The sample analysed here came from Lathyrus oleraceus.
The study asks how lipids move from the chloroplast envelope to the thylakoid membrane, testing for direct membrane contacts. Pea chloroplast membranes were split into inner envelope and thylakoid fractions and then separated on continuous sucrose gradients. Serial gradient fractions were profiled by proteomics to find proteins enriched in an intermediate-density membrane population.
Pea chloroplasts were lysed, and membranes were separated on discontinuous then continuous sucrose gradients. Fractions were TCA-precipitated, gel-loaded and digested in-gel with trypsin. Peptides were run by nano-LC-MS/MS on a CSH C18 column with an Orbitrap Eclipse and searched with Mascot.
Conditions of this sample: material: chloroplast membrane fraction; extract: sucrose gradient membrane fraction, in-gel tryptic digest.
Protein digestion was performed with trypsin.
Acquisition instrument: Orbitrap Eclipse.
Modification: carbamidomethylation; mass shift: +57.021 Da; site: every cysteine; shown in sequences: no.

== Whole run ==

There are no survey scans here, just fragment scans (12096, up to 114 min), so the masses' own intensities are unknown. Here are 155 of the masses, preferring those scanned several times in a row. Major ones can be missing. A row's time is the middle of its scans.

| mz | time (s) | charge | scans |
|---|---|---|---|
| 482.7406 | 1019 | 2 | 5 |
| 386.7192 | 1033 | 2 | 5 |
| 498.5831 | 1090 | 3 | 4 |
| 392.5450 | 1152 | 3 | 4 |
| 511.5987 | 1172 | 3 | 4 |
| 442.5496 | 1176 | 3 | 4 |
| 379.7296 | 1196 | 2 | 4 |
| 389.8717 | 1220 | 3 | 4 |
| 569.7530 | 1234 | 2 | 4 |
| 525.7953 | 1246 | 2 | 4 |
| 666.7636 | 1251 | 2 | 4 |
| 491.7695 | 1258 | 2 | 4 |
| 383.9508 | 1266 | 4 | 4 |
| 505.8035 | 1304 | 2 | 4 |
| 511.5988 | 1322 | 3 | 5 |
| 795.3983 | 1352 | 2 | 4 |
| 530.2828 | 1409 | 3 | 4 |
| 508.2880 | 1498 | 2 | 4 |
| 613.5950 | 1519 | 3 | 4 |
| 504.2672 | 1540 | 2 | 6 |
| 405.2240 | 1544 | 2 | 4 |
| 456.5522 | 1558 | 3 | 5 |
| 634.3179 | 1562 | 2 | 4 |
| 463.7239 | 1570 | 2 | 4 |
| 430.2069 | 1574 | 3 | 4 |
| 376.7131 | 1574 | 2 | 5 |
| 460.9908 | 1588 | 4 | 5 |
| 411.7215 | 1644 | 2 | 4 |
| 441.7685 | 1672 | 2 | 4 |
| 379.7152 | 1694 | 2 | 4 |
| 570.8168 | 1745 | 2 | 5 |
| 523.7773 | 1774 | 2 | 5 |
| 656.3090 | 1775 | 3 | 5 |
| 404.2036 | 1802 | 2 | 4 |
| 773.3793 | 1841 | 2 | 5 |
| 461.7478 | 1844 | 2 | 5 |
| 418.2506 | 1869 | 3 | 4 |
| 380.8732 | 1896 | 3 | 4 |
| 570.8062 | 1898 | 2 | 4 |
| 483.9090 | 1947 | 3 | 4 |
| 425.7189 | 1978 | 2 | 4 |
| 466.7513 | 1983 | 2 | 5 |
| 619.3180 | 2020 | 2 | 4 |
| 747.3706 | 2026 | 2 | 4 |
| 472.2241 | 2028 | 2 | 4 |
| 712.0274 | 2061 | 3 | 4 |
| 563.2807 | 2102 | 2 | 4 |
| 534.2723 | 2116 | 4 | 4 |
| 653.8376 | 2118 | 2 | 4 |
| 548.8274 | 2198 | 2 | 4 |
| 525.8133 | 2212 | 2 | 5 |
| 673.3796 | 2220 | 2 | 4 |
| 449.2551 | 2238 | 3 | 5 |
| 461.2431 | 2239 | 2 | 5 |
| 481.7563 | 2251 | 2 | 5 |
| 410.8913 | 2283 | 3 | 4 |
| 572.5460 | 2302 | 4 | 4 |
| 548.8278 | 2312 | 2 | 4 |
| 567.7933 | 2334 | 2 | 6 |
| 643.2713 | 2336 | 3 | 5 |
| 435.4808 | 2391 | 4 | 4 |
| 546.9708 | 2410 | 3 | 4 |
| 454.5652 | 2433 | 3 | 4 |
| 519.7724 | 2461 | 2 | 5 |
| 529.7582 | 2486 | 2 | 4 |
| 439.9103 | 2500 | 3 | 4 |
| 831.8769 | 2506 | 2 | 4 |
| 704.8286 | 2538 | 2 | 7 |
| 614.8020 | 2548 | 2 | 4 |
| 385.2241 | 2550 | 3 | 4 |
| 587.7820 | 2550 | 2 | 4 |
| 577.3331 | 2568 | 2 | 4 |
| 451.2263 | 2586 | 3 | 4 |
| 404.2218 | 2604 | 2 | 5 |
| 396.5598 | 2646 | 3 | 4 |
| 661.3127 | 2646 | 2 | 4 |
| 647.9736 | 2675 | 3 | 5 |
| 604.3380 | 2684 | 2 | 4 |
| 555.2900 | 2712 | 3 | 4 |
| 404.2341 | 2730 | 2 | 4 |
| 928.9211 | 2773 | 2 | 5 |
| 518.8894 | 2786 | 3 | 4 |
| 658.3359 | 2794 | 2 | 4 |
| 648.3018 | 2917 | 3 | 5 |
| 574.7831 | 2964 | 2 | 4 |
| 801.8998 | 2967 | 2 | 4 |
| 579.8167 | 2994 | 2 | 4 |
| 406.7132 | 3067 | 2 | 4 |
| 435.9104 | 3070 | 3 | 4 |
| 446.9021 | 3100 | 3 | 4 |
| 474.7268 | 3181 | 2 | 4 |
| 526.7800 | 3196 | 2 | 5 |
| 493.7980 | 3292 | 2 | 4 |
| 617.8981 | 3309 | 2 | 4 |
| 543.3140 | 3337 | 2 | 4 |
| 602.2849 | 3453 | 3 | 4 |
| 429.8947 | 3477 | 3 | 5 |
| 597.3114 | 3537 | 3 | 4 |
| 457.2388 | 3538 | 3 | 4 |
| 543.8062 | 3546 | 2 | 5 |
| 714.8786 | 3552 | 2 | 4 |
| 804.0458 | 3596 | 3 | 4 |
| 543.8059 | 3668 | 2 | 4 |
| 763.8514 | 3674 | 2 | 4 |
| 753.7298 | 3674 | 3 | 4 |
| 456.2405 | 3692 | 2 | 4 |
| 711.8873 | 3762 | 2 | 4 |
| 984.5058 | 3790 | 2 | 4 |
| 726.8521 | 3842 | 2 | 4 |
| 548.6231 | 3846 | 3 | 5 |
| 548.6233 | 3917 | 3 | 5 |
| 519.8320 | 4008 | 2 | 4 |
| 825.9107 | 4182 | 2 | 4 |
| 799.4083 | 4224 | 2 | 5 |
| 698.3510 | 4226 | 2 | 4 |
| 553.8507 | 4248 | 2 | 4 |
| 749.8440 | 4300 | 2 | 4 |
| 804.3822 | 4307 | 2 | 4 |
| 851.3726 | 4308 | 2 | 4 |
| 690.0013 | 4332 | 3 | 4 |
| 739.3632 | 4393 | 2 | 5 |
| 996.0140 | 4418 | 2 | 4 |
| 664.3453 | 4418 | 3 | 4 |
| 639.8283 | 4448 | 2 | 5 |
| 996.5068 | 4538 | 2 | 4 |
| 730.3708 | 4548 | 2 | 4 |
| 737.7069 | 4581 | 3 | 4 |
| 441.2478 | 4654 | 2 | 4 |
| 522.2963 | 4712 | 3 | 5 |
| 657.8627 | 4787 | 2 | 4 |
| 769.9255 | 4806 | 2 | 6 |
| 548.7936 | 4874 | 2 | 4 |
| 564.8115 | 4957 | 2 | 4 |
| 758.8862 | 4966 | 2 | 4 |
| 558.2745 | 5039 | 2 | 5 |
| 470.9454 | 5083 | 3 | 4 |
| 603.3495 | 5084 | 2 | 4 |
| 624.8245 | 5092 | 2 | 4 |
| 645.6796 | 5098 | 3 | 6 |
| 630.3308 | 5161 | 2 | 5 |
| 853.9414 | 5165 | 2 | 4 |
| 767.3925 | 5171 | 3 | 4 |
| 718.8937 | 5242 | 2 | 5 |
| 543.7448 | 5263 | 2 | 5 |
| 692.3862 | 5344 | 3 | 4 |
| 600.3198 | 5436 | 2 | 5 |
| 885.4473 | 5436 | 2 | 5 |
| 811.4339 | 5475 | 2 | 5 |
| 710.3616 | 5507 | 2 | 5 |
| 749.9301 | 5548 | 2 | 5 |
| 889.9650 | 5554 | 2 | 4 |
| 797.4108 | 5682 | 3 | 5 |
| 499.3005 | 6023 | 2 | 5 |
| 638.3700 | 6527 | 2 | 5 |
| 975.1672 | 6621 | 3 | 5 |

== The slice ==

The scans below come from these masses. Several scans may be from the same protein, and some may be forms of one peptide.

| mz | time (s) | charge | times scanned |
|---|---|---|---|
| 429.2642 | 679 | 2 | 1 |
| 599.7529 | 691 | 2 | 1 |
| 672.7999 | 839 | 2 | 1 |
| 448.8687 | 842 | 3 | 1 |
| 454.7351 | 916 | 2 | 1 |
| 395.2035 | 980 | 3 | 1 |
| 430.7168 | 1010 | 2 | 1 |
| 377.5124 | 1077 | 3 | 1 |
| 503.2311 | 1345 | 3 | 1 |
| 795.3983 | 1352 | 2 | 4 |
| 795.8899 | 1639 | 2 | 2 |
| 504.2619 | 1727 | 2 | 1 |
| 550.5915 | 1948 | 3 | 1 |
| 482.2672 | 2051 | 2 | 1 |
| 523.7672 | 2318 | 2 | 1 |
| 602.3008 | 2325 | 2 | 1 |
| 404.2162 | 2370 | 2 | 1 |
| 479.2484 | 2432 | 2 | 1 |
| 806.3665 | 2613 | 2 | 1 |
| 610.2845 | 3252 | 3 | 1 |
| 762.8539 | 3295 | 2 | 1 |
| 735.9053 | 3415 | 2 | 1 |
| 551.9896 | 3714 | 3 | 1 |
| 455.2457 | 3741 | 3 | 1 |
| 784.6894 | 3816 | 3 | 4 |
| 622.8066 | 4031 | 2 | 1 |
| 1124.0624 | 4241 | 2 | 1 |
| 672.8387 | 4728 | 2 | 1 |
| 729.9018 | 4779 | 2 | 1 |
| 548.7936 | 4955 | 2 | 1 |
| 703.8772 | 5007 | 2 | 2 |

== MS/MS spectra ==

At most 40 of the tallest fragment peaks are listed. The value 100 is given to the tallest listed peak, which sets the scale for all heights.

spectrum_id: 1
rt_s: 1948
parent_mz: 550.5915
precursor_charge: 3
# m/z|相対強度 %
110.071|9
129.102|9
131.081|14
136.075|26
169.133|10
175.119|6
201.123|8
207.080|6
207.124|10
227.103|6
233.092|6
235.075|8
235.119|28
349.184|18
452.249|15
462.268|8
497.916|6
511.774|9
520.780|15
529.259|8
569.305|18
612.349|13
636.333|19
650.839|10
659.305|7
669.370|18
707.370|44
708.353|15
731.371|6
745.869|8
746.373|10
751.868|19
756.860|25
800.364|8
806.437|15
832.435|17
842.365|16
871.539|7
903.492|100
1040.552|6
Best hit: M[Oxidation]SDYPHPVASSISSR, very high, 99%
Source protein: Inactive ATP-dependent zinc metalloprotease FTSHI 1 (KIW84_070709, A0A9D4VH19)
Annotation: imm H at 110.07; imm Y at 136.08; y1 at 175.12; internal SI at 201.12; a2 at 207.08; internal PH-28 at 207.12; b2 at 235.08; internal PH at 235.12; y3 at 349.18; y9^2+ at 452.25; y4 at 462.27; y10-18^2+ at 511.77; y10^2+ at 520.78; p-64^3+ at 529.26; y11^2+ at 569.31; y6 at 636.33; y12^2+ at 650.84; y7 at 707.37; y13^2+ at 708.35; y14^2+ at 751.87; y8 at 806.44; y9 at 903.49; y10 at 1040.55

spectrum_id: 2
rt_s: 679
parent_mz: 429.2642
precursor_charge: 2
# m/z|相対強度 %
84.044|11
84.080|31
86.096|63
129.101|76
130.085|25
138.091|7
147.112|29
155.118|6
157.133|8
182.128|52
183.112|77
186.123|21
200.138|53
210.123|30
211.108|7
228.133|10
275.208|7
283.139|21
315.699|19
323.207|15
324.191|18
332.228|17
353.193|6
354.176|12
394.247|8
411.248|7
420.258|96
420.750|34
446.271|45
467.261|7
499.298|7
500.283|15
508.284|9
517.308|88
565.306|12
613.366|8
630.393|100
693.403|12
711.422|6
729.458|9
Best hit: QVLANGKK, very high, 99%
Source protein: Cytochrome f (petA, P00155)
Annotation: imm Q-17 at 84.04; imm K-17 at 84.08; imm L/I at 86.10; y1-18 at 129.10; y1-17 at 130.09; y1 at 147.11; internal GK at 186.12; a2 at 200.14; b2-18 at 210.12; b2-17 at 211.11; b2 at 228.13; y2 at 275.21; y6^2+ at 315.70; b3-18 at 323.21; b3-17 at 324.19; y3 at 332.23; b4-18 at 394.25; p-18^2+ at 420.26; p-17^2+ at 420.75; y4 at 446.27; y5-17 at 500.28; b5-18 at 508.28; y5 at 517.31; b6-18 at 565.31; y6-17 at 613.37; y6 at 630.39; b7-18 at 693.40; b7 at 711.42; y7 at 729.46

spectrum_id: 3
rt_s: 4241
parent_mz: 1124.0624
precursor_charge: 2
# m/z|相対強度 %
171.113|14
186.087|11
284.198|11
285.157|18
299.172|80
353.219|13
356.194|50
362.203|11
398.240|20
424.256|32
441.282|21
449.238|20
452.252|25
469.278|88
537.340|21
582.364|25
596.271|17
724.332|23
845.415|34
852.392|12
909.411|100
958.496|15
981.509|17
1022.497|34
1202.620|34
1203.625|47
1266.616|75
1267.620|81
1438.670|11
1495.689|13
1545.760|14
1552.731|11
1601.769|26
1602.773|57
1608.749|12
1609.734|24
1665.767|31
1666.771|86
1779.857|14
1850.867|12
Best hit: IGQVAIGGGGGNPFLGQQM[Oxidation]SSQK, very high, 99%
Source protein: AAA+ ATPase domain-containing protein (KIW84_050337, A0A9D5A987)
Annotation: b2 at 171.11; internal GQ at 186.09; internal VAI at 284.20; internal GQV at 285.16; b3 at 299.17; internal GQVA at 356.19; y3 at 362.20; b4 at 398.24; a5 at 441.28; y4 at 449.24; b5-17 at 452.25; b5 at 469.28; b6 at 582.36; y5 at 596.27; y6 at 724.33; y8-64 at 845.42; y7 at 852.39; y8 at 909.41; y9-64 at 958.50; b12 at 981.51; y9 at 1022.50; y11-64 at 1202.62; y11-64 isotope at 1203.63; y11 at 1266.62; y11 isotope at 1267.62; y17-64 at 1601.77; y16 at 1608.75; y17 at 1665.77

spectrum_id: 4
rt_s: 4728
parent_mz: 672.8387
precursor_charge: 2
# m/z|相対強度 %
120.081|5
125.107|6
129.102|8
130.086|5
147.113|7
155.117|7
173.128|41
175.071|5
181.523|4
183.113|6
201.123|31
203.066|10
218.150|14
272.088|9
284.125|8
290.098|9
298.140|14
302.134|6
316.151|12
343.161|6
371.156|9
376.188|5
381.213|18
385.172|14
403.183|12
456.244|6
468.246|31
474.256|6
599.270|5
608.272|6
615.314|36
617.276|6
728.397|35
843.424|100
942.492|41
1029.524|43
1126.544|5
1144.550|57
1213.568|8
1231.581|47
Best hit: LSDSVDLFSYAK, very high, 99%
Source protein: Inactive ATP-dependent zinc metalloprotease FTSHI 1 (KIW84_070709, A0A9D4VH19)
Annotation: imm F at 120.08; y1-18 at 129.10; y1-17 at 130.09; y1 at 147.11; a2 at 173.13; internal SD-28 at 175.07; b2-18 at 183.11; b2 at 201.12; internal SD at 203.07; y2 at 218.15; internal SDS-18 at 272.09; internal DSV-18 at 284.13; internal SDS at 290.10; b3-18 at 298.14; internal DSV at 302.13; b3 at 316.15; internal DLF at 376.19; y3 at 381.21; b4-18 at 385.17; b4 at 403.18; y4 at 468.25; b6-18 at 599.27; y5 at 615.31; b6 at 617.28; y6 at 728.40; y7 at 843.42; y8 at 942.49; y9 at 1029.52; y10-18 at 1126.54; y10 at 1144.55; y11-18 at 1213.57; y11 at 1231.58

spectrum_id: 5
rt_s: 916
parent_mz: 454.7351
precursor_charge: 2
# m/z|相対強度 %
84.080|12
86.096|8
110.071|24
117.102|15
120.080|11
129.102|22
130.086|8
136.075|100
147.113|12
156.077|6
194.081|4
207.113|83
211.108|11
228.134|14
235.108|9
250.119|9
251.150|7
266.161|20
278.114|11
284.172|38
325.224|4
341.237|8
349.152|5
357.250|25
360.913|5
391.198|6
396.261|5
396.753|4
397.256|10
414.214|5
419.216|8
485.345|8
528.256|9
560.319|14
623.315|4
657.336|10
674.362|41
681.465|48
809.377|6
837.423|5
Best hit: AYNYIHK, very high, 99%
Source protein: transaldolase (KIW84_042157, A0A9D5AMD5)
Annotation: imm K-17 at 84.08; imm L/I at 86.10; imm H at 110.07; y1-18 at 129.10; y1-17 at 130.09; imm Y at 136.08; y1 at 147.11; a2 at 207.11; b2 at 235.11; internal YN-28 at 250.12; internal IH at 251.15; y2-18 at 266.16; internal YN at 278.11; y2 at 284.17; b3 at 349.15; internal NYI at 391.20; y3 at 397.26; internal YIH at 414.21; y6^2+ at 419.22; internal NYIH at 528.26; y4 at 560.32; y5-17 at 657.34; y5 at 674.36; y6 at 837.42

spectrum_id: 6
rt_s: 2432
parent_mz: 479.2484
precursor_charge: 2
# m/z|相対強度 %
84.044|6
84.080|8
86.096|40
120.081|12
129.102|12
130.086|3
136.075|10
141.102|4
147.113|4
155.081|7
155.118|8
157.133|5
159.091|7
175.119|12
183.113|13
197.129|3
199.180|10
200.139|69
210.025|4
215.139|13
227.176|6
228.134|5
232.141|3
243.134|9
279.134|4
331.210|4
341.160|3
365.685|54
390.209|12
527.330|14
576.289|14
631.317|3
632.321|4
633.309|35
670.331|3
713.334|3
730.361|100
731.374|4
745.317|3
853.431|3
Best hit: NLPGWSGAR, very high, 99%
Source protein: Inactive ATP-dependent zinc metalloprotease FTSHI 1 (KIW84_070709, A0A9D4VH19)
Annotation: imm L/I at 86.10; internal PG at 155.08; imm W at 159.09; y1 at 175.12; a2 at 200.14; b2 at 228.13; internal PGW at 341.16; y7^2+ at 365.69; y4 at 390.21; y5 at 576.29; y6 at 633.31; y7-17 at 713.33; y7 at 730.36

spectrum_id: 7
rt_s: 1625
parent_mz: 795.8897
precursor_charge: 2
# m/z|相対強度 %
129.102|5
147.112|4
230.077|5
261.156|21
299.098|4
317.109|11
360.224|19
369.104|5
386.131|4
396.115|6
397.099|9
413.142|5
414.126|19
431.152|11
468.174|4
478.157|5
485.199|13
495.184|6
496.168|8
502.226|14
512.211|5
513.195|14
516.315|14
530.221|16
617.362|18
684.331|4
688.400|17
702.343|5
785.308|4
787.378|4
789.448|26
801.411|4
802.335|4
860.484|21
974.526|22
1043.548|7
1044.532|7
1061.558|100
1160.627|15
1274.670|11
Best hit: SN[Deamidated]NNVSNATATGVVNK, moderate, 80%; alternatively SNN[Deamidated]NVSNATATGVVNK, very low, 20%
The site of the modification is ambiguous.
Source protein: a variant or close relative of Cytochrome f (petA, P00155)
Annotation, assuming the first: y1-18 at 129.10; y1 at 147.11; internal N[Deamidated]N at 230.08; y2 at 261.16; b3-18 at 299.10; b3 at 317.11; y3 at 360.22; b4-18 at 413.14; b4-17 at 414.13; b4 at 431.15; a5 at 502.23; b5-18 at 512.21; b5-17 at 513.20; y5 at 516.32; b5 at 530.22; y6 at 617.36; y7 at 688.40; b8-17 at 785.31; p-17^2+ at 787.38; y8 at 789.45; b8 at 802.34; y9 at 860.48; y10 at 974.53; y11-18 at 1043.55; y11-17 at 1044.53; y11 at 1061.56; y12 at 1160.63; y13 at 1274.67

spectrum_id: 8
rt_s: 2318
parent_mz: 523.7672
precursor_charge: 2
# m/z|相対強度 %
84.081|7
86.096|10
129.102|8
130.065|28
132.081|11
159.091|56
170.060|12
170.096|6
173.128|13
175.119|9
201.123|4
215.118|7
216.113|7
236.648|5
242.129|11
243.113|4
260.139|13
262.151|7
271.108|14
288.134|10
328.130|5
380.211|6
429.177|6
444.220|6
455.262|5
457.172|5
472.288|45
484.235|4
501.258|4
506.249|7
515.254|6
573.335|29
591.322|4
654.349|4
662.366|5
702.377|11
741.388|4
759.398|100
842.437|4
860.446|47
Best hit: WTGETPLSR, very high, 99%
Source protein: Methyltransferase domain-containing protein (KIW84_073689, A0A9D4VQQ2)
Annotation: imm L/I at 86.10; imm W at 159.09; internal LS-28 at 173.13; y1 at 175.12; internal LS at 201.12; y4^2+ at 236.65; a2 at 260.14; y2 at 262.15; b2 at 288.13; y4-17 at 455.26; y4 at 472.29; p-17^2+ at 515.25; y5 at 573.34; y6 at 702.38; y7-18 at 741.39; y7 at 759.40; y8-18 at 842.44; y8 at 860.45

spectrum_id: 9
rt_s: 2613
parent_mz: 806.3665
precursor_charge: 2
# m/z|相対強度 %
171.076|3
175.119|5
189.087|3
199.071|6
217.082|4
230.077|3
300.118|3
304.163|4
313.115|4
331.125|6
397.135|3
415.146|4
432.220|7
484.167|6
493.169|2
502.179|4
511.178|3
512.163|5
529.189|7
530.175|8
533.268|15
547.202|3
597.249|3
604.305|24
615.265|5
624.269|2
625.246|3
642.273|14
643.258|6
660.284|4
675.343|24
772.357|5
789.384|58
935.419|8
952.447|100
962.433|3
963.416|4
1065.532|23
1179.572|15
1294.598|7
Best hit: ESTDNLYNAATQER, very high, 99%
Source protein: Inactive ATP-dependent zinc metalloprotease FTSHI 1 (KIW84_070709, A0A9D4VH19)
Annotation: y1 at 175.12; a2 at 189.09; b2-18 at 199.07; b2 at 217.08; internal DN at 230.08; b3-18 at 300.12; y2 at 304.16; internal TDN-18 at 313.12; internal TDN at 331.13; b4-18 at 415.15; y3 at 432.22; b5-18 at 529.19; b5-17 at 530.18; y4 at 533.27; b5 at 547.20; y5 at 604.31; b6-18 at 642.27; b6-17 at 643.26; b6 at 660.28; y6 at 675.34; y7-17 at 772.36; y7 at 789.38; y8-17 at 935.42; y8 at 952.45; y9 at 1065.53; y10 at 1179.57; y11 at 1294.60

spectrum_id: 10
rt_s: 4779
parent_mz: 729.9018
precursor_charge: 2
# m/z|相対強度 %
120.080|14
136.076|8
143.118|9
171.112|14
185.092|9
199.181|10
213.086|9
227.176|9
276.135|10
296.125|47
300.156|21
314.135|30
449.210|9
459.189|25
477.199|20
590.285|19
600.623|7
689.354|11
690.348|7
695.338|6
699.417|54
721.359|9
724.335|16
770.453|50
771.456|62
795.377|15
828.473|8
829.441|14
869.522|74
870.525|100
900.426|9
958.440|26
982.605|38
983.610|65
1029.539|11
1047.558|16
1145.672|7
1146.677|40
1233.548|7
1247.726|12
Best hit: DPTYIVAPVLQSR, very high, 99%
Source protein: CAAX prenyl protease 2/Lysostaphin resistance protein A-like domain-containing protein (KIW84_025079, A0A9D4YH80)
Annotation: imm Y at 136.08; internal VA-28 at 143.12; internal VA at 171.11; a2 at 185.09; b2 at 213.09; b3-18 at 296.13; b3 at 314.14; b4-18 at 459.19; b4 at 477.20; b5 at 590.29; b6 at 689.35; y6 at 699.42; y7 at 770.45; y8 at 869.52; y9 at 982.61; y10 at 1145.67

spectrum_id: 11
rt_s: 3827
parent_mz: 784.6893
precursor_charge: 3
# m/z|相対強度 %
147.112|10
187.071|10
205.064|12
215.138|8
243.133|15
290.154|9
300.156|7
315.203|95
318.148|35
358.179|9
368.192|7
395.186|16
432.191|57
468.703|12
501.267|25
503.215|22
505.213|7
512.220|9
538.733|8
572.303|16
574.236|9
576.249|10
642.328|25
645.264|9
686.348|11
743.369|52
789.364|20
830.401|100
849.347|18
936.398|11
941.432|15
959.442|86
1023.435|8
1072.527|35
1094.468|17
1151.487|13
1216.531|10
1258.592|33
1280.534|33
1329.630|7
Best hit: no confident match

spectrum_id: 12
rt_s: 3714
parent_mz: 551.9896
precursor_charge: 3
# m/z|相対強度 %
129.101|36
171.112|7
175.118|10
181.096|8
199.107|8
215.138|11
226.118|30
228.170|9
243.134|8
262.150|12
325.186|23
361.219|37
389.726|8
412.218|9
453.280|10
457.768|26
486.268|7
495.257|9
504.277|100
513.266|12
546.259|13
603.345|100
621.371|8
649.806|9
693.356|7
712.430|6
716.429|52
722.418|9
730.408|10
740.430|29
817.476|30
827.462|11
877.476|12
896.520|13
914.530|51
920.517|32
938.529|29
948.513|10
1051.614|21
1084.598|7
Best hit: no peptide assigned

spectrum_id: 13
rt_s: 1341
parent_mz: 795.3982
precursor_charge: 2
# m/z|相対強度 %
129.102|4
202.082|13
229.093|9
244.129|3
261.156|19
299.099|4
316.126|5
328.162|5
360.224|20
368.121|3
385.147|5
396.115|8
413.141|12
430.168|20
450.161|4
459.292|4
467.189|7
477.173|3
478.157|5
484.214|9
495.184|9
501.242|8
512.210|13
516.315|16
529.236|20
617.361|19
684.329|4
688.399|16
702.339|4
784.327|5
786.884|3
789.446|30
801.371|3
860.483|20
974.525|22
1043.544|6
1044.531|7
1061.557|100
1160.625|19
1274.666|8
Best hit: SNNNVSNATATGVVNK, very high, 99%
Source protein: a variant or close relative of Cytochrome f (petA, P00155)
Annotation: y1-18 at 129.10; b2 at 202.08; internal NN at 229.09; y2-17 at 244.13; y2 at 261.16; b3-17 at 299.10; b3 at 316.13; internal NNV at 328.16; y3 at 360.22; b4-17 at 413.14; b4 at 430.17; y4 at 459.29; a5 at 501.24; b5-17 at 512.21; y5 at 516.32; b5 at 529.24; y6 at 617.36; y7 at 688.40; b8-17 at 784.33; p-17^2+ at 786.88; y8 at 789.45; y9 at 860.48; y10 at 974.53; y11-18 at 1043.54; y11-17 at 1044.53; y11 at 1061.56; y12 at 1160.63; y13 at 1274.67

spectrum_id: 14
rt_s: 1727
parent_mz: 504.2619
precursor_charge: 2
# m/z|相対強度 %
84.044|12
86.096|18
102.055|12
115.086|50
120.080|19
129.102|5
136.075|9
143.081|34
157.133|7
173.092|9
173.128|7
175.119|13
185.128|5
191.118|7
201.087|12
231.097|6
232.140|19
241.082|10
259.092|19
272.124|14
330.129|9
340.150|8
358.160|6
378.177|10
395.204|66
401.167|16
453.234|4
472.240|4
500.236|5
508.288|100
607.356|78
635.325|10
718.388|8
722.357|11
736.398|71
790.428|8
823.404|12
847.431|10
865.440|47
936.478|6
Best hit: AAEEVIYGR, very high, 99%
Source protein: Inactive ATP-dependent zinc metalloprotease FTSHI 1 (KIW84_070709, A0A9D4VH19)
Annotation: imm E-18 at 84.04; imm L/I at 86.10; imm E at 102.06; a2 at 115.09; imm Y at 136.08; b2 at 143.08; internal AE-28 at 173.09; y1 at 175.12; internal AE at 201.09; internal EE-28 at 231.10; y2 at 232.14; internal EE-18 at 241.08; internal EE at 259.09; b3 at 272.12; internal AEE at 330.13; internal EEV-18 at 340.15; internal EEV at 358.16; y3-17 at 378.18; y3 at 395.20; b4 at 401.17; a5 at 472.24; b5 at 500.24; y4 at 508.29; y5 at 607.36; y6-18 at 718.39; y6 at 736.40; y7-18 at 847.43; y7 at 865.44; y8 at 936.48

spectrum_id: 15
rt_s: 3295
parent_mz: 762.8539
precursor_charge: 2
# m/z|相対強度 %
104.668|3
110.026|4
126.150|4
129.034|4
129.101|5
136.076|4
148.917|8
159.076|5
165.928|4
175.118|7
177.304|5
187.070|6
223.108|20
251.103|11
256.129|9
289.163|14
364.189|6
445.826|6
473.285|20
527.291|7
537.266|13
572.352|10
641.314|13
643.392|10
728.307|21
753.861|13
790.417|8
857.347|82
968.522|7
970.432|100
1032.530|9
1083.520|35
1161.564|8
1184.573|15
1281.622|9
Best hit: GEGPTLIECETYR, very high, 99%
Source protein: Pyruvate dehydrogenase E1 component subunit alpha (KIW84_030066, A0A9D4XM73)
Annotation: imm Y at 136.08; a2 at 159.08; y1 at 175.12; b2 at 187.07; internal GPT at 256.13; b6-18 at 537.27; y10^2+ at 641.31; y5 at 728.31; p-18^2+ at 753.86; y6 at 857.35; y7 at 970.43; y8 at 1083.52; y9 at 1184.57; y10 at 1281.62

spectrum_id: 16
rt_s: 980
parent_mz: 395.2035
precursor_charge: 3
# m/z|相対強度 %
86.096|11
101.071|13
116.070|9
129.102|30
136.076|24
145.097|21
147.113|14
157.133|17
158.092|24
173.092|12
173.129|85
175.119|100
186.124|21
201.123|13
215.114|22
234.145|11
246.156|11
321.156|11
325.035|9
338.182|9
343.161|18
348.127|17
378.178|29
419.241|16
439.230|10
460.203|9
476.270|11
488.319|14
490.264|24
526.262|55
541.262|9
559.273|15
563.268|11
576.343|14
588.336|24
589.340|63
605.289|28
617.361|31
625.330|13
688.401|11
Best hit: KEDSVVSTYR, very high, 99%
Source protein: Pyruvate dehydrogenase E1 component subunit alpha (KIW84_030066, A0A9D4XM73)
Annotation: imm Y at 136.08; y1-17 at 158.09; y1 at 175.12; y2-17 at 321.16; y2 at 338.18; y3 at 439.23; b4 at 460.20; y4 at 526.26; b5-18 at 541.26; b5 at 559.27; y5 at 625.33

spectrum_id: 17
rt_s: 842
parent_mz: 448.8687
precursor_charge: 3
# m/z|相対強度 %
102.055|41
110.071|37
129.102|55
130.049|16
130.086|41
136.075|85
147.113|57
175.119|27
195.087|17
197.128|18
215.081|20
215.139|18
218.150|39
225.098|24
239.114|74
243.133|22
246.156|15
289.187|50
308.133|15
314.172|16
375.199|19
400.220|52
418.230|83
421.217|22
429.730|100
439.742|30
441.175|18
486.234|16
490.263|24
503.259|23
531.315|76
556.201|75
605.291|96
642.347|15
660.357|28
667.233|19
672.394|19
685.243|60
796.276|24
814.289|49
Best hit: THSDDEEIEAAK, very high, 99%
Source protein: transaldolase (KIW84_042157, A0A9D5AMD5)
Annotation: imm E at 102.06; imm H at 110.07; y1-18 at 129.10; y1-17 at 130.09; y1 at 147.11; internal EI-28 at 215.14; y2 at 218.15; internal HS at 225.10; b2 at 239.11; internal EI at 243.13; y3 at 289.19; b3-18 at 308.13; internal IEA at 314.17; y4-18 at 400.22; y4 at 418.23; b4 at 441.18; y5 at 531.32; b5 at 556.20; y6-18 at 642.35; y6 at 660.36; b6-18 at 667.23; b6 at 685.24; b7-18 at 796.28; b7 at 814.29

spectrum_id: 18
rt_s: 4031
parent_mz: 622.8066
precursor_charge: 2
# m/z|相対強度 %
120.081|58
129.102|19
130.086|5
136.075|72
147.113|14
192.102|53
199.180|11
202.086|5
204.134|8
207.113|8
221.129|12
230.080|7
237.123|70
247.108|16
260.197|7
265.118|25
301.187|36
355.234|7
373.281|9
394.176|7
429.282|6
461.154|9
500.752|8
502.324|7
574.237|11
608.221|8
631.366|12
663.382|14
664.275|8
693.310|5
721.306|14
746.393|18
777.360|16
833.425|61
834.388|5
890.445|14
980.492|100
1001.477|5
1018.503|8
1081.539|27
Best hit: YTFSDEELIK, very high, 99%
Source protein: transaldolase (KIW84_042157, A0A9D5AMD5)
Annotation: imm F at 120.08; y1-18 at 129.10; y1-17 at 130.09; imm Y at 136.08; y1 at 147.11; a2 at 237.12; b2-18 at 247.11; y2 at 260.20; b2 at 265.12; y3 at 373.28; b3-18 at 394.18; internal SDEE at 461.15; y4 at 502.32; y5 at 631.37; y6 at 746.39; y7 at 833.43; y8 at 980.49; y9 at 1081.54

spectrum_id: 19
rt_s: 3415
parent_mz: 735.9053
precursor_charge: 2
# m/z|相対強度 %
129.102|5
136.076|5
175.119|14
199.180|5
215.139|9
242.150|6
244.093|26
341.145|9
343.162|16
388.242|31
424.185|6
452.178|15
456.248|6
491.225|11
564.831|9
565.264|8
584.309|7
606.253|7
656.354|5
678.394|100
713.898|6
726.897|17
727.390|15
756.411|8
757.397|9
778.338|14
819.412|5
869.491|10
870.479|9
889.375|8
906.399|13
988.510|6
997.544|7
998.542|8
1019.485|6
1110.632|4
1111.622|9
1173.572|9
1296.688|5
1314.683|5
Best hit: DGAVLQLTAVDGRR, very high, 99%
Source protein: AAA+ ATPase domain-containing protein (KIW84_050337, A0A9D5A987)
Annotation: y1 at 175.12; internal LT at 215.14; internal LQ at 242.15; b3 at 244.09; b4 at 343.16; y3 at 388.24; b5 at 456.25; y10^2+ at 564.83; b6 at 584.31; y6-17 at 656.35; y13^2+ at 678.39; p-18^2+ at 726.90; p-17^2+ at 727.39; y7-18 at 756.41; y7-17 at 757.40; y8-18 at 869.49; y8-17 at 870.48; y9-18 at 997.54; y9-17 at 998.54; y10-18 at 1110.63; y10-17 at 1111.62; b13 at 1296.69

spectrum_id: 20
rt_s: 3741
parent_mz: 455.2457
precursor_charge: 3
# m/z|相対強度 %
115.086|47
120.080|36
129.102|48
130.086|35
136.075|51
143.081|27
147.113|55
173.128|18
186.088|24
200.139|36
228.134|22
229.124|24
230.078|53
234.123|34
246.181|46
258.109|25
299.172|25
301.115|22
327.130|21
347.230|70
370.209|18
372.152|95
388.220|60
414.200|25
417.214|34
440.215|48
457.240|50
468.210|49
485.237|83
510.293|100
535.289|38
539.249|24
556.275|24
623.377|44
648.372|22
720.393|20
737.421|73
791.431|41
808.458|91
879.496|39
Best hit: AADNIAANLYTVK, very high, 99%
Source protein: Photosynthesis system II assembly factor Ycf48/Hcf136-like domain-containing protein (KIW84_074030, A0A9D4ZY36)
Annotation: a2 at 115.09; y1-18 at 129.10; y1-17 at 130.09; imm Y at 136.08; b2 at 143.08; y1 at 147.11; internal AN at 186.09; internal NI-28 at 200.14; internal NI at 228.13; internal DN at 230.08; y2 at 246.18; b3 at 258.11; internal NIA at 299.17; internal ADN at 301.12; y3 at 347.23; internal NIAA at 370.21; b4 at 372.15; internal ADNI at 414.20; a5 at 457.24; b5-17 at 468.21; b5 at 485.24; y4 at 510.29; b6-17 at 539.25; b6 at 556.28; y5 at 623.38; y6-17 at 720.39; y6 at 737.42; y7-17 at 791.43; y7 at 808.46; y8 at 879.50

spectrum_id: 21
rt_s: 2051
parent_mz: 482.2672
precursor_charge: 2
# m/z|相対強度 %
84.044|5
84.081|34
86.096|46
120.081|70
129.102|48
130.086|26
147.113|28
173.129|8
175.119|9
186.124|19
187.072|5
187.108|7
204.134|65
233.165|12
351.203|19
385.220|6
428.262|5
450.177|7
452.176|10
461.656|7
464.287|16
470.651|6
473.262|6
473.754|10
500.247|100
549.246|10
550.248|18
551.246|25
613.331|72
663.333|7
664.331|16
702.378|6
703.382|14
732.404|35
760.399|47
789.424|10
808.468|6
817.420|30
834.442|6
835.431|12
Best hit: RVEDLFGK, very high, 99%
Source protein: transaldolase (KIW84_042157, A0A9D5AMD5)
Annotation: imm E-18 at 84.04; imm K-17 at 84.08; imm L/I at 86.10; imm F at 120.08; y1-18 at 129.10; y1-17 at 130.09; y1 at 147.11; y2-18 at 186.12; y2-17 at 187.11; y2 at 204.13; y3 at 351.20; b3 at 385.22; y4 at 464.29; p-18^2+ at 473.26; p-17^2+ at 473.75; b4 at 500.25; b5 at 613.33; a6 at 732.40; b6 at 760.40; a7 at 789.42; b7 at 817.42

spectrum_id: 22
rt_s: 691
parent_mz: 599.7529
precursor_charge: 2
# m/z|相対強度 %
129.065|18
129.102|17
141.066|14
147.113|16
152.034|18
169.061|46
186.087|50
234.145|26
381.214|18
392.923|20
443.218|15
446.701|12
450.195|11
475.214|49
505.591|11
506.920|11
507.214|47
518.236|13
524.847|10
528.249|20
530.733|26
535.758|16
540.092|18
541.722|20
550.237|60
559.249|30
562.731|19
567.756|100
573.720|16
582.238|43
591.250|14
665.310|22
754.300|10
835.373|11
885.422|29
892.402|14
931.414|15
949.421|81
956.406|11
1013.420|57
Best hit: GQGGSM[Oxidation]HM[Oxidation]FSK, very high, 99%
Source protein: Pyruvate dehydrogenase E1 component subunit alpha (KIW84_030066, A0A9D4XM73)
Annotation: y1-18 at 129.10; y1 at 147.11; b2-17 at 169.06; b2 at 186.09; y2 at 234.15; y3 at 381.21; y7^2+ at 450.20; y9-64^2+ at 475.21; y9^2+ at 507.21; y4 at 528.25; y10-17^2+ at 562.73; p-64^2+ at 567.76; y5 at 665.31; b8-64 at 754.30; y7-64 at 835.37; y8-64 at 892.40; y9-64 at 949.42; y8 at 956.41; y9 at 1013.42

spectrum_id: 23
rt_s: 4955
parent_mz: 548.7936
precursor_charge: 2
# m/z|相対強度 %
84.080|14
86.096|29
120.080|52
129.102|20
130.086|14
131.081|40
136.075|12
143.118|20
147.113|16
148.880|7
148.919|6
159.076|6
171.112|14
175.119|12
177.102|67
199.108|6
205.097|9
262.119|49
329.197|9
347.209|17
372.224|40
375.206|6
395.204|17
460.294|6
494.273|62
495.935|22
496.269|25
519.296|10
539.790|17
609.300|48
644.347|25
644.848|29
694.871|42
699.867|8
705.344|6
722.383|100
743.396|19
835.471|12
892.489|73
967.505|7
Best hit: GFGILDVGYR, very high, 99%
Source protein: Photosynthesis system II assembly factor Ycf48/Hcf136-like domain-containing protein (KIW84_074030, A0A9D4ZY36)
Annotation: imm L/I at 86.10; imm F at 120.08; imm Y at 136.08; internal GI-28 at 143.12; internal GI at 171.11; y1 at 175.12; a2 at 177.10; b2 at 205.10; b3 at 262.12; a4 at 347.21; b4 at 375.21; y3 at 395.20; y4 at 494.27; p-18^2+ at 539.79; y5 at 609.30; y6 at 722.38; y7 at 835.47; y8 at 892.49

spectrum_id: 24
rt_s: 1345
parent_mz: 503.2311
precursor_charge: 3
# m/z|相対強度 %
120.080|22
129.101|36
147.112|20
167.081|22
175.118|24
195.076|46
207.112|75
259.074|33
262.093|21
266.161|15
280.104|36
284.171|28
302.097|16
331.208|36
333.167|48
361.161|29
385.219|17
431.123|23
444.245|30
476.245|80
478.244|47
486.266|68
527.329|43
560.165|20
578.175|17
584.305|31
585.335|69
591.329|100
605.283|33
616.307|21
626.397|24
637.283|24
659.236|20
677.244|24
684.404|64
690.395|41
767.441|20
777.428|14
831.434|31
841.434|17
Best hit: EM[Oxidation]GDEVM[Oxidation]VVTTHK, very high, 99%
Source protein: Sulfoquinovosyl transferase sqd2 (KIW84_034248, A0A9D4XY39)
Annotation: y1-18 at 129.10; y1 at 147.11; b2-18 at 259.07; y2-18 at 266.16; y2 at 284.17; internal GDE at 302.10; y3 at 385.22; b4-18 at 431.12; y4 at 486.27; b5-18 at 560.17; b5 at 578.18; y11-64^2+ at 584.31; y5 at 585.34; y11^2+ at 616.31; b6-18 at 659.24; b6 at 677.24; y6 at 684.40; y7-64 at 767.44; y7 at 831.43

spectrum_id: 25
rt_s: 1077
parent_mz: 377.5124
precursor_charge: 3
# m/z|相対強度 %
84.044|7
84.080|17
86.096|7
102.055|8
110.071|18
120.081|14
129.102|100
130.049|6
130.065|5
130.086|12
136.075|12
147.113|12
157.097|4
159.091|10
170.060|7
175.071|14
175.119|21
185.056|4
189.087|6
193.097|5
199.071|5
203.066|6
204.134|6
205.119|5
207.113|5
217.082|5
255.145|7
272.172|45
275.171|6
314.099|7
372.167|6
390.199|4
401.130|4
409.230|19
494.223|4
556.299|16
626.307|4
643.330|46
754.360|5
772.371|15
Best hit: GVDSESFHPR, very high, 99%
Source protein: Sulfoquinovosyl transferase sqd2 (KIW84_034248, A0A9D4XY39)
Annotation: imm E-18 at 84.04; imm E at 102.06; imm H at 110.07; imm F at 120.08; a2 at 129.10; b2 at 157.10; internal DS-28 at 175.07; y1 at 175.12; internal DS-18 at 185.06; internal SE-28 at 189.09; internal SE-18 at 199.07; internal DS at 203.07; y3^2+ at 205.12; internal SE at 217.08; y2-17 at 255.15; y2 at 272.17; internal SFH at 372.17; y3 at 409.23; y4 at 556.30; y5-17 at 626.31; y5 at 643.33; y6-18 at 754.36; y6 at 772.37

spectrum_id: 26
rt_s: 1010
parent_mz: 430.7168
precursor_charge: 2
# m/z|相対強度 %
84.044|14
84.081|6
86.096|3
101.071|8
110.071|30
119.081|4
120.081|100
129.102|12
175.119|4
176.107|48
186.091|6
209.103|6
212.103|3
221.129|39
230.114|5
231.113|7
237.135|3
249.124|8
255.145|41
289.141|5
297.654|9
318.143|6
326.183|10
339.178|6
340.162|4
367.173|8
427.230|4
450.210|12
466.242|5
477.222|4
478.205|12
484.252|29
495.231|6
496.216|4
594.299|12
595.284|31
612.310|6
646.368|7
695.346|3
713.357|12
Best hit: FTQGTAHV, very high, 99%
Source protein: Pyruvate dehydrogenase E1 component subunit alpha (KIW84_030066, A0A9D4XM73)
Annotation: imm Q-17 at 84.04; imm Q at 101.07; imm H at 110.07; imm F at 120.08; internal AH at 209.10; internal TQ-18 at 212.10; a2 at 221.13; internal TQ at 230.11; b2-18 at 231.11; y2-18 at 237.14; b2 at 249.12; y2 at 255.15; y6-18^2+ at 297.65; y3 at 326.18; internal GTAH at 367.17; y4 at 427.23; y5-18 at 466.24; y5 at 484.25; y6-18 at 594.30; y6-17 at 595.28; y6 at 612.31; y7-18 at 695.35; y7 at 713.36

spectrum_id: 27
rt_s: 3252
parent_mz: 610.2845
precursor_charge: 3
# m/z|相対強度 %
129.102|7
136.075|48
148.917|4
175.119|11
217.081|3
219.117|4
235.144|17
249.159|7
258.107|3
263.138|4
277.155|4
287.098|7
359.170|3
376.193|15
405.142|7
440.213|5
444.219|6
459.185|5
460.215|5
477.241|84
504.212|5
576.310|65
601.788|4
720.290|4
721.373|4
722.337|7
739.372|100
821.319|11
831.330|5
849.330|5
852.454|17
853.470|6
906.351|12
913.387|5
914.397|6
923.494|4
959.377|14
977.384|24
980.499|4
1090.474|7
Best hit: GAEM[Oxidation]VTDEGAIYVTSNR, very high, 99%
Source protein: Photosynthesis system II assembly factor Ycf48/Hcf136-like domain-containing protein (KIW84_074030, A0A9D4ZY36)
Annotation: imm Y at 136.08; y1 at 175.12; internal TD at 217.08; internal YV-28 at 235.14; internal IY-28 at 249.16; b3 at 258.11; internal YV at 263.14; internal IY at 277.16; y3-17 at 359.17; y3 at 376.19; b4 at 405.14; b5-64 at 440.21; y4-17 at 460.22; y4 at 477.24; b5 at 504.21; y5 at 576.31; b7 at 720.29; y6 at 739.37; b8 at 849.33; y7 at 852.45; b9 at 906.35; b10-64 at 913.39; b10-64 isotope at 914.40; y8 at 923.49; b10-18 at 959.38; b10 at 977.38; b11 at 1090.47

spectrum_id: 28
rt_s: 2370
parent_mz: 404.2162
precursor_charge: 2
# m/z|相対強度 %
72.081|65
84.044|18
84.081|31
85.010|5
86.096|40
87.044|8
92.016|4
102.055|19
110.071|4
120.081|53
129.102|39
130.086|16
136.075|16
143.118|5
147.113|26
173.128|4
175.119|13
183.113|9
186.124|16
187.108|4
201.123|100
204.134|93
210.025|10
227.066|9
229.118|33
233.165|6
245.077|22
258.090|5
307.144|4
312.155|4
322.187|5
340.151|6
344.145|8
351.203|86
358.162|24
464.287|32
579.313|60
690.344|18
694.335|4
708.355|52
Compared with scan 21, the neutral mass is about 156.10 Da lighter. Shared peaks include scan 21's y1, y2, y3 and y4. Shifted by that mass: that scan's b3 to 229.12 (b2 here), b4 to 344.15 (b3 here).
Best hit: VEDLFGK, very high, 99%
Source protein: transaldolase (KIW84_042157, A0A9D5AMD5)
Annotation: imm V at 72.08; imm E-18 at 84.04; imm K-17 at 84.08; imm L/I at 86.10; imm E at 102.06; imm F at 120.08; y1-18 at 129.10; y1-17 at 130.09; y1 at 147.11; y2-18 at 186.12; y2-17 at 187.11; a2 at 201.12; y2 at 204.13; internal ED-18 at 227.07; b2 at 229.12; internal ED at 245.08; internal EDL-18 at 340.15; b3 at 344.15; y3 at 351.20; internal EDL at 358.16; y4 at 464.29; y5 at 579.31; y6-18 at 690.34; y6 at 708.36

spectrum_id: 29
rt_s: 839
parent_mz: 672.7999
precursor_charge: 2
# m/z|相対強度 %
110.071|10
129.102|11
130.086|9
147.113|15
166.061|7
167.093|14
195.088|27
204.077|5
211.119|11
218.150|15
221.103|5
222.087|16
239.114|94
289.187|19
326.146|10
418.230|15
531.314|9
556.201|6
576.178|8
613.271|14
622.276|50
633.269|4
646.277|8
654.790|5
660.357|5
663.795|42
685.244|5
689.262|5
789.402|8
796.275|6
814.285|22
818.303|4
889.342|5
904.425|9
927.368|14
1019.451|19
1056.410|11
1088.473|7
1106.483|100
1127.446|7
Same neutral mass as scan 17, at another charge and at about the same time. Shared peaks include scan 17's b6, b7, y1, y2, y3, y4, y5 and y6.
Best hit: THSDDEEIEAAK, very high, 99%
Source protein: transaldolase (KIW84_042157, A0A9D5AMD5)
Annotation: imm H at 110.07; y1-18 at 129.10; y1-17 at 130.09; y1 at 147.11; a2 at 211.12; y2 at 218.15; b2-18 at 221.10; b2 at 239.11; y3 at 289.19; b3 at 326.15; y4 at 418.23; y5 at 531.31; b5 at 556.20; y11-18^2+ at 613.27; y11^2+ at 622.28; y6 at 660.36; p-18^2+ at 663.80; b6 at 685.24; y7 at 789.40; b7-18 at 796.28; b7 at 814.29; y8 at 904.43; b8 at 927.37; y9 at 1019.45; b9 at 1056.41; y10-18 at 1088.47; y10 at 1106.48; b10 at 1127.45

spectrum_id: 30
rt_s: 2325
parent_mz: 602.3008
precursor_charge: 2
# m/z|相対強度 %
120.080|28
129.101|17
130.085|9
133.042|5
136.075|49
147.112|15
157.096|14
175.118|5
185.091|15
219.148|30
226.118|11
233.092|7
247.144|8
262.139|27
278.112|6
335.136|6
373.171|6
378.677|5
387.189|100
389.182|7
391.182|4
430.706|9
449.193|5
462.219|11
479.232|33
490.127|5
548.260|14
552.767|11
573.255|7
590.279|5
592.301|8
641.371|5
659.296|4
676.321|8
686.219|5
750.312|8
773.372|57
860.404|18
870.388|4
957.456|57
Best hit: VFPSPQVNCR, very high, 99%
Source protein: Sulfoquinovosyl transferase sqd2 (KIW84_034248, A0A9D4XY39)
Annotation: imm F at 120.08; imm C(cam) at 133.04; internal PS-28 at 157.10; y1 at 175.12; internal PS at 185.09; a2 at 219.15; internal PQ at 226.12; b2 at 247.14; y6-17^2+ at 378.68; y6^2+ at 387.19; y7^2+ at 430.71; y3 at 449.19; y8^2+ at 479.23; y4 at 548.26; y9^2+ at 552.77; y5-17 at 659.30; y5 at 676.32; y6 at 773.37; y7 at 860.40; y8 at 957.46

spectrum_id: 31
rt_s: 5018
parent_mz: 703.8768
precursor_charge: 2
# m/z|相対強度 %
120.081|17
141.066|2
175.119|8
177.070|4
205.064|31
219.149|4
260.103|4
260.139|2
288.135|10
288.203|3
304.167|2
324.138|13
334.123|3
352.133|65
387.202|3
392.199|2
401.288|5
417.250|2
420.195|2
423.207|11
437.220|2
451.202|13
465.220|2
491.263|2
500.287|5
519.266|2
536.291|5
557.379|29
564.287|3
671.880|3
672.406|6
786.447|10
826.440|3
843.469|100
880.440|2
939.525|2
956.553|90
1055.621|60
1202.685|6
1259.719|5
Best hit: M[Oxidation]GFVLGNDGVLLR, very high, 99%
Source protein: Photosynthesis system II assembly factor Ycf48/Hcf136-like domain-containing protein (KIW84_074030, A0A9D4ZY36)
Annotation: imm F at 120.08; b2-64 at 141.07; y1 at 175.12; a2 at 177.07; b2 at 205.06; b3-64 at 288.14; y2 at 288.20; internal GFV at 304.17; a3 at 324.14; b3-18 at 334.12; b3 at 352.13; b4-64 at 387.20; y3 at 401.29; internal GFVL at 417.25; a4 at 423.21; b4 at 451.20; b5-64 at 500.29; a5 at 536.29; y5 at 557.38; b5 at 564.29; p-64^2+ at 671.88; y6 at 672.41; y7 at 786.45; y8-17 at 826.44; y8 at 843.47; y9-17 at 939.53; y9 at 956.55; y10 at 1055.62; y11 at 1202.69; y12 at 1259.72

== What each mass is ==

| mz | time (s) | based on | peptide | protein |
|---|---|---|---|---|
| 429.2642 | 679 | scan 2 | QVLANGKK | petA |
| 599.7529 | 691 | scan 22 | GQGGSM[Oxidation]HM[Oxidation]FSK | Pyruvate dehydrogenase E1 component subunit alpha (A0A9D4XM73) |
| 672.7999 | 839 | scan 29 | THSDDEEIEAAK | transaldolase (A0A9D5AMD5) |
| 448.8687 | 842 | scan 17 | THSDDEEIEAAK | transaldolase (A0A9D5AMD5) |
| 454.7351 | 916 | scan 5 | AYNYIHK | transaldolase (A0A9D5AMD5) |
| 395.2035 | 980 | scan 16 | KEDSVVSTYR | Pyruvate dehydrogenase E1 component subunit alpha (A0A9D4XM73) |
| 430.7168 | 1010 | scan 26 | FTQGTAHV | Pyruvate dehydrogenase E1 component subunit alpha (A0A9D4XM73) |
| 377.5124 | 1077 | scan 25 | GVDSESFHPR | Sulfoquinovosyl transferase sqd2 (A0A9D4XY39) |
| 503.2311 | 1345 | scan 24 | EM[Oxidation]GDEVM[Oxidation]VVTTHK | Sulfoquinovosyl transferase sqd2 (A0A9D4XY39) |
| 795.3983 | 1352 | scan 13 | SNNNVSNATATGVVNK | a variant or close relative of petA |
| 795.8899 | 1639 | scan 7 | SN[Deamidated]NNVSNATATGVVNK (site uncertain) | a variant or close relative of petA |
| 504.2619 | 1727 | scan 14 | AAEEVIYGR | Inactive ATP-dependent zinc metalloprotease FTSHI 1 (A0A9D4VH19) |
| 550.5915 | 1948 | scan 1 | M[Oxidation]SDYPHPVASSISSR | Inactive ATP-dependent zinc metalloprotease FTSHI 1 (A0A9D4VH19) |
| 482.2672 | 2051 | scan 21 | RVEDLFGK | transaldolase (A0A9D5AMD5) |
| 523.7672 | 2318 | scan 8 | WTGETPLSR | Methyltransferase domain-containing protein (A0A9D4VQQ2) |
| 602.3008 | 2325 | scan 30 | VFPSPQVNCR | Sulfoquinovosyl transferase sqd2 (A0A9D4XY39) |
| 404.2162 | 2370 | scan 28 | VEDLFGK | transaldolase (A0A9D5AMD5) |
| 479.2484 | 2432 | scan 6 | NLPGWSGAR | Inactive ATP-dependent zinc metalloprotease FTSHI 1 (A0A9D4VH19) |
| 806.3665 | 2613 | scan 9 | ESTDNLYNAATQER | Inactive ATP-dependent zinc metalloprotease FTSHI 1 (A0A9D4VH19) |
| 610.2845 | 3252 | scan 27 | GAEM[Oxidation]VTDEGAIYVTSNR | Photosynthesis system II assembly factor Ycf48/Hcf136-like domain-containing protein (A0A9D4ZY36) |
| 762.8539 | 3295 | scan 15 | GEGPTLIECETYR | Pyruvate dehydrogenase E1 component subunit alpha (A0A9D4XM73) |
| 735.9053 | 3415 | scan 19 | DGAVLQLTAVDGRR | AAA+ ATPase domain-containing protein (A0A9D5A987) |
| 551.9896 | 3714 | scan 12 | unknown | - |
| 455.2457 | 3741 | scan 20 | AADNIAANLYTVK | Photosynthesis system II assembly factor Ycf48/Hcf136-like domain-containing protein (A0A9D4ZY36) |
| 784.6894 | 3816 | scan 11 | unknown | - |
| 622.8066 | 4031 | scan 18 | YTFSDEELIK | transaldolase (A0A9D5AMD5) |
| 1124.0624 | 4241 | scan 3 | IGQVAIGGGGGNPFLGQQM[Oxidation]SSQK | AAA+ ATPase domain-containing protein (A0A9D5A987) |
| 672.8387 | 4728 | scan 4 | LSDSVDLFSYAK | Inactive ATP-dependent zinc metalloprotease FTSHI 1 (A0A9D4VH19) |
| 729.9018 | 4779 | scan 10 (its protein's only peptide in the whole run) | DPTYIVAPVLQSR | CAAX prenyl protease 2/Lysostaphin resistance protein A-like domain-containing protein (A0A9D4YH80) (rests on one peptide) |
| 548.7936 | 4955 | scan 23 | GFGILDVGYR | Photosynthesis system II assembly factor Ycf48/Hcf136-like domain-containing protein (A0A9D4ZY36) |
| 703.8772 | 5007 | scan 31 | M[Oxidation]GFVLGNDGVLLR | Photosynthesis system II assembly factor Ycf48/Hcf136-like domain-containing protein (A0A9D4ZY36) |

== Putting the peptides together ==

- Scans 1, 4, 6, 9 and 14: 5 peptides of Inactive ATP-dependent zinc metalloprotease FTSHI 1 (KIW84_070709, A0A9D4VH19). These scans cover residues 241-255, 520-533, 602-622 and 743-751 of its 912 residues.
- Scans 2, 7 and 13: 2 peptides of Cytochrome f (petA, P00155) or of its close relatives.
- Scans 3 and 19: 2 peptides of AAA+ ATPase domain-containing protein (KIW84_050337, A0A9D5A987). These scans cover residues 155-168 and 623-645 of its 713 residues.
- Scans 5, 17, 18, 21, 28 and 29: 5 peptides of transaldolase (KIW84_042157, A0A9D5AMD5). These scans cover residues 250-261, 275-281, 343-352 and 383-390 of its 397 residues.
- Scans 15, 16, 22 and 26: 4 peptides of Pyruvate dehydrogenase E1 component subunit alpha (KIW84_030066, A0A9D4XM73). These scans cover residues 126-135, 164-174, 303-315 and 415-422 of its 422 residues.
- Scans 20, 23, 27 and 31: 4 peptides of Photosynthesis system II assembly factor Ycf48/Hcf136-like domain-containing protein (KIW84_074030, A0A9D4ZY36). These scans cover residues 190-206, 323-332, 361-373 and 379-391 of its 394 residues.
- Scans 24, 25 and 30: 3 peptides of Sulfoquinovosyl transferase sqd2 (KIW84_034248, A0A9D4XY39). These scans cover residues 134-146, 282-291 and 502-511 of its 511 residues.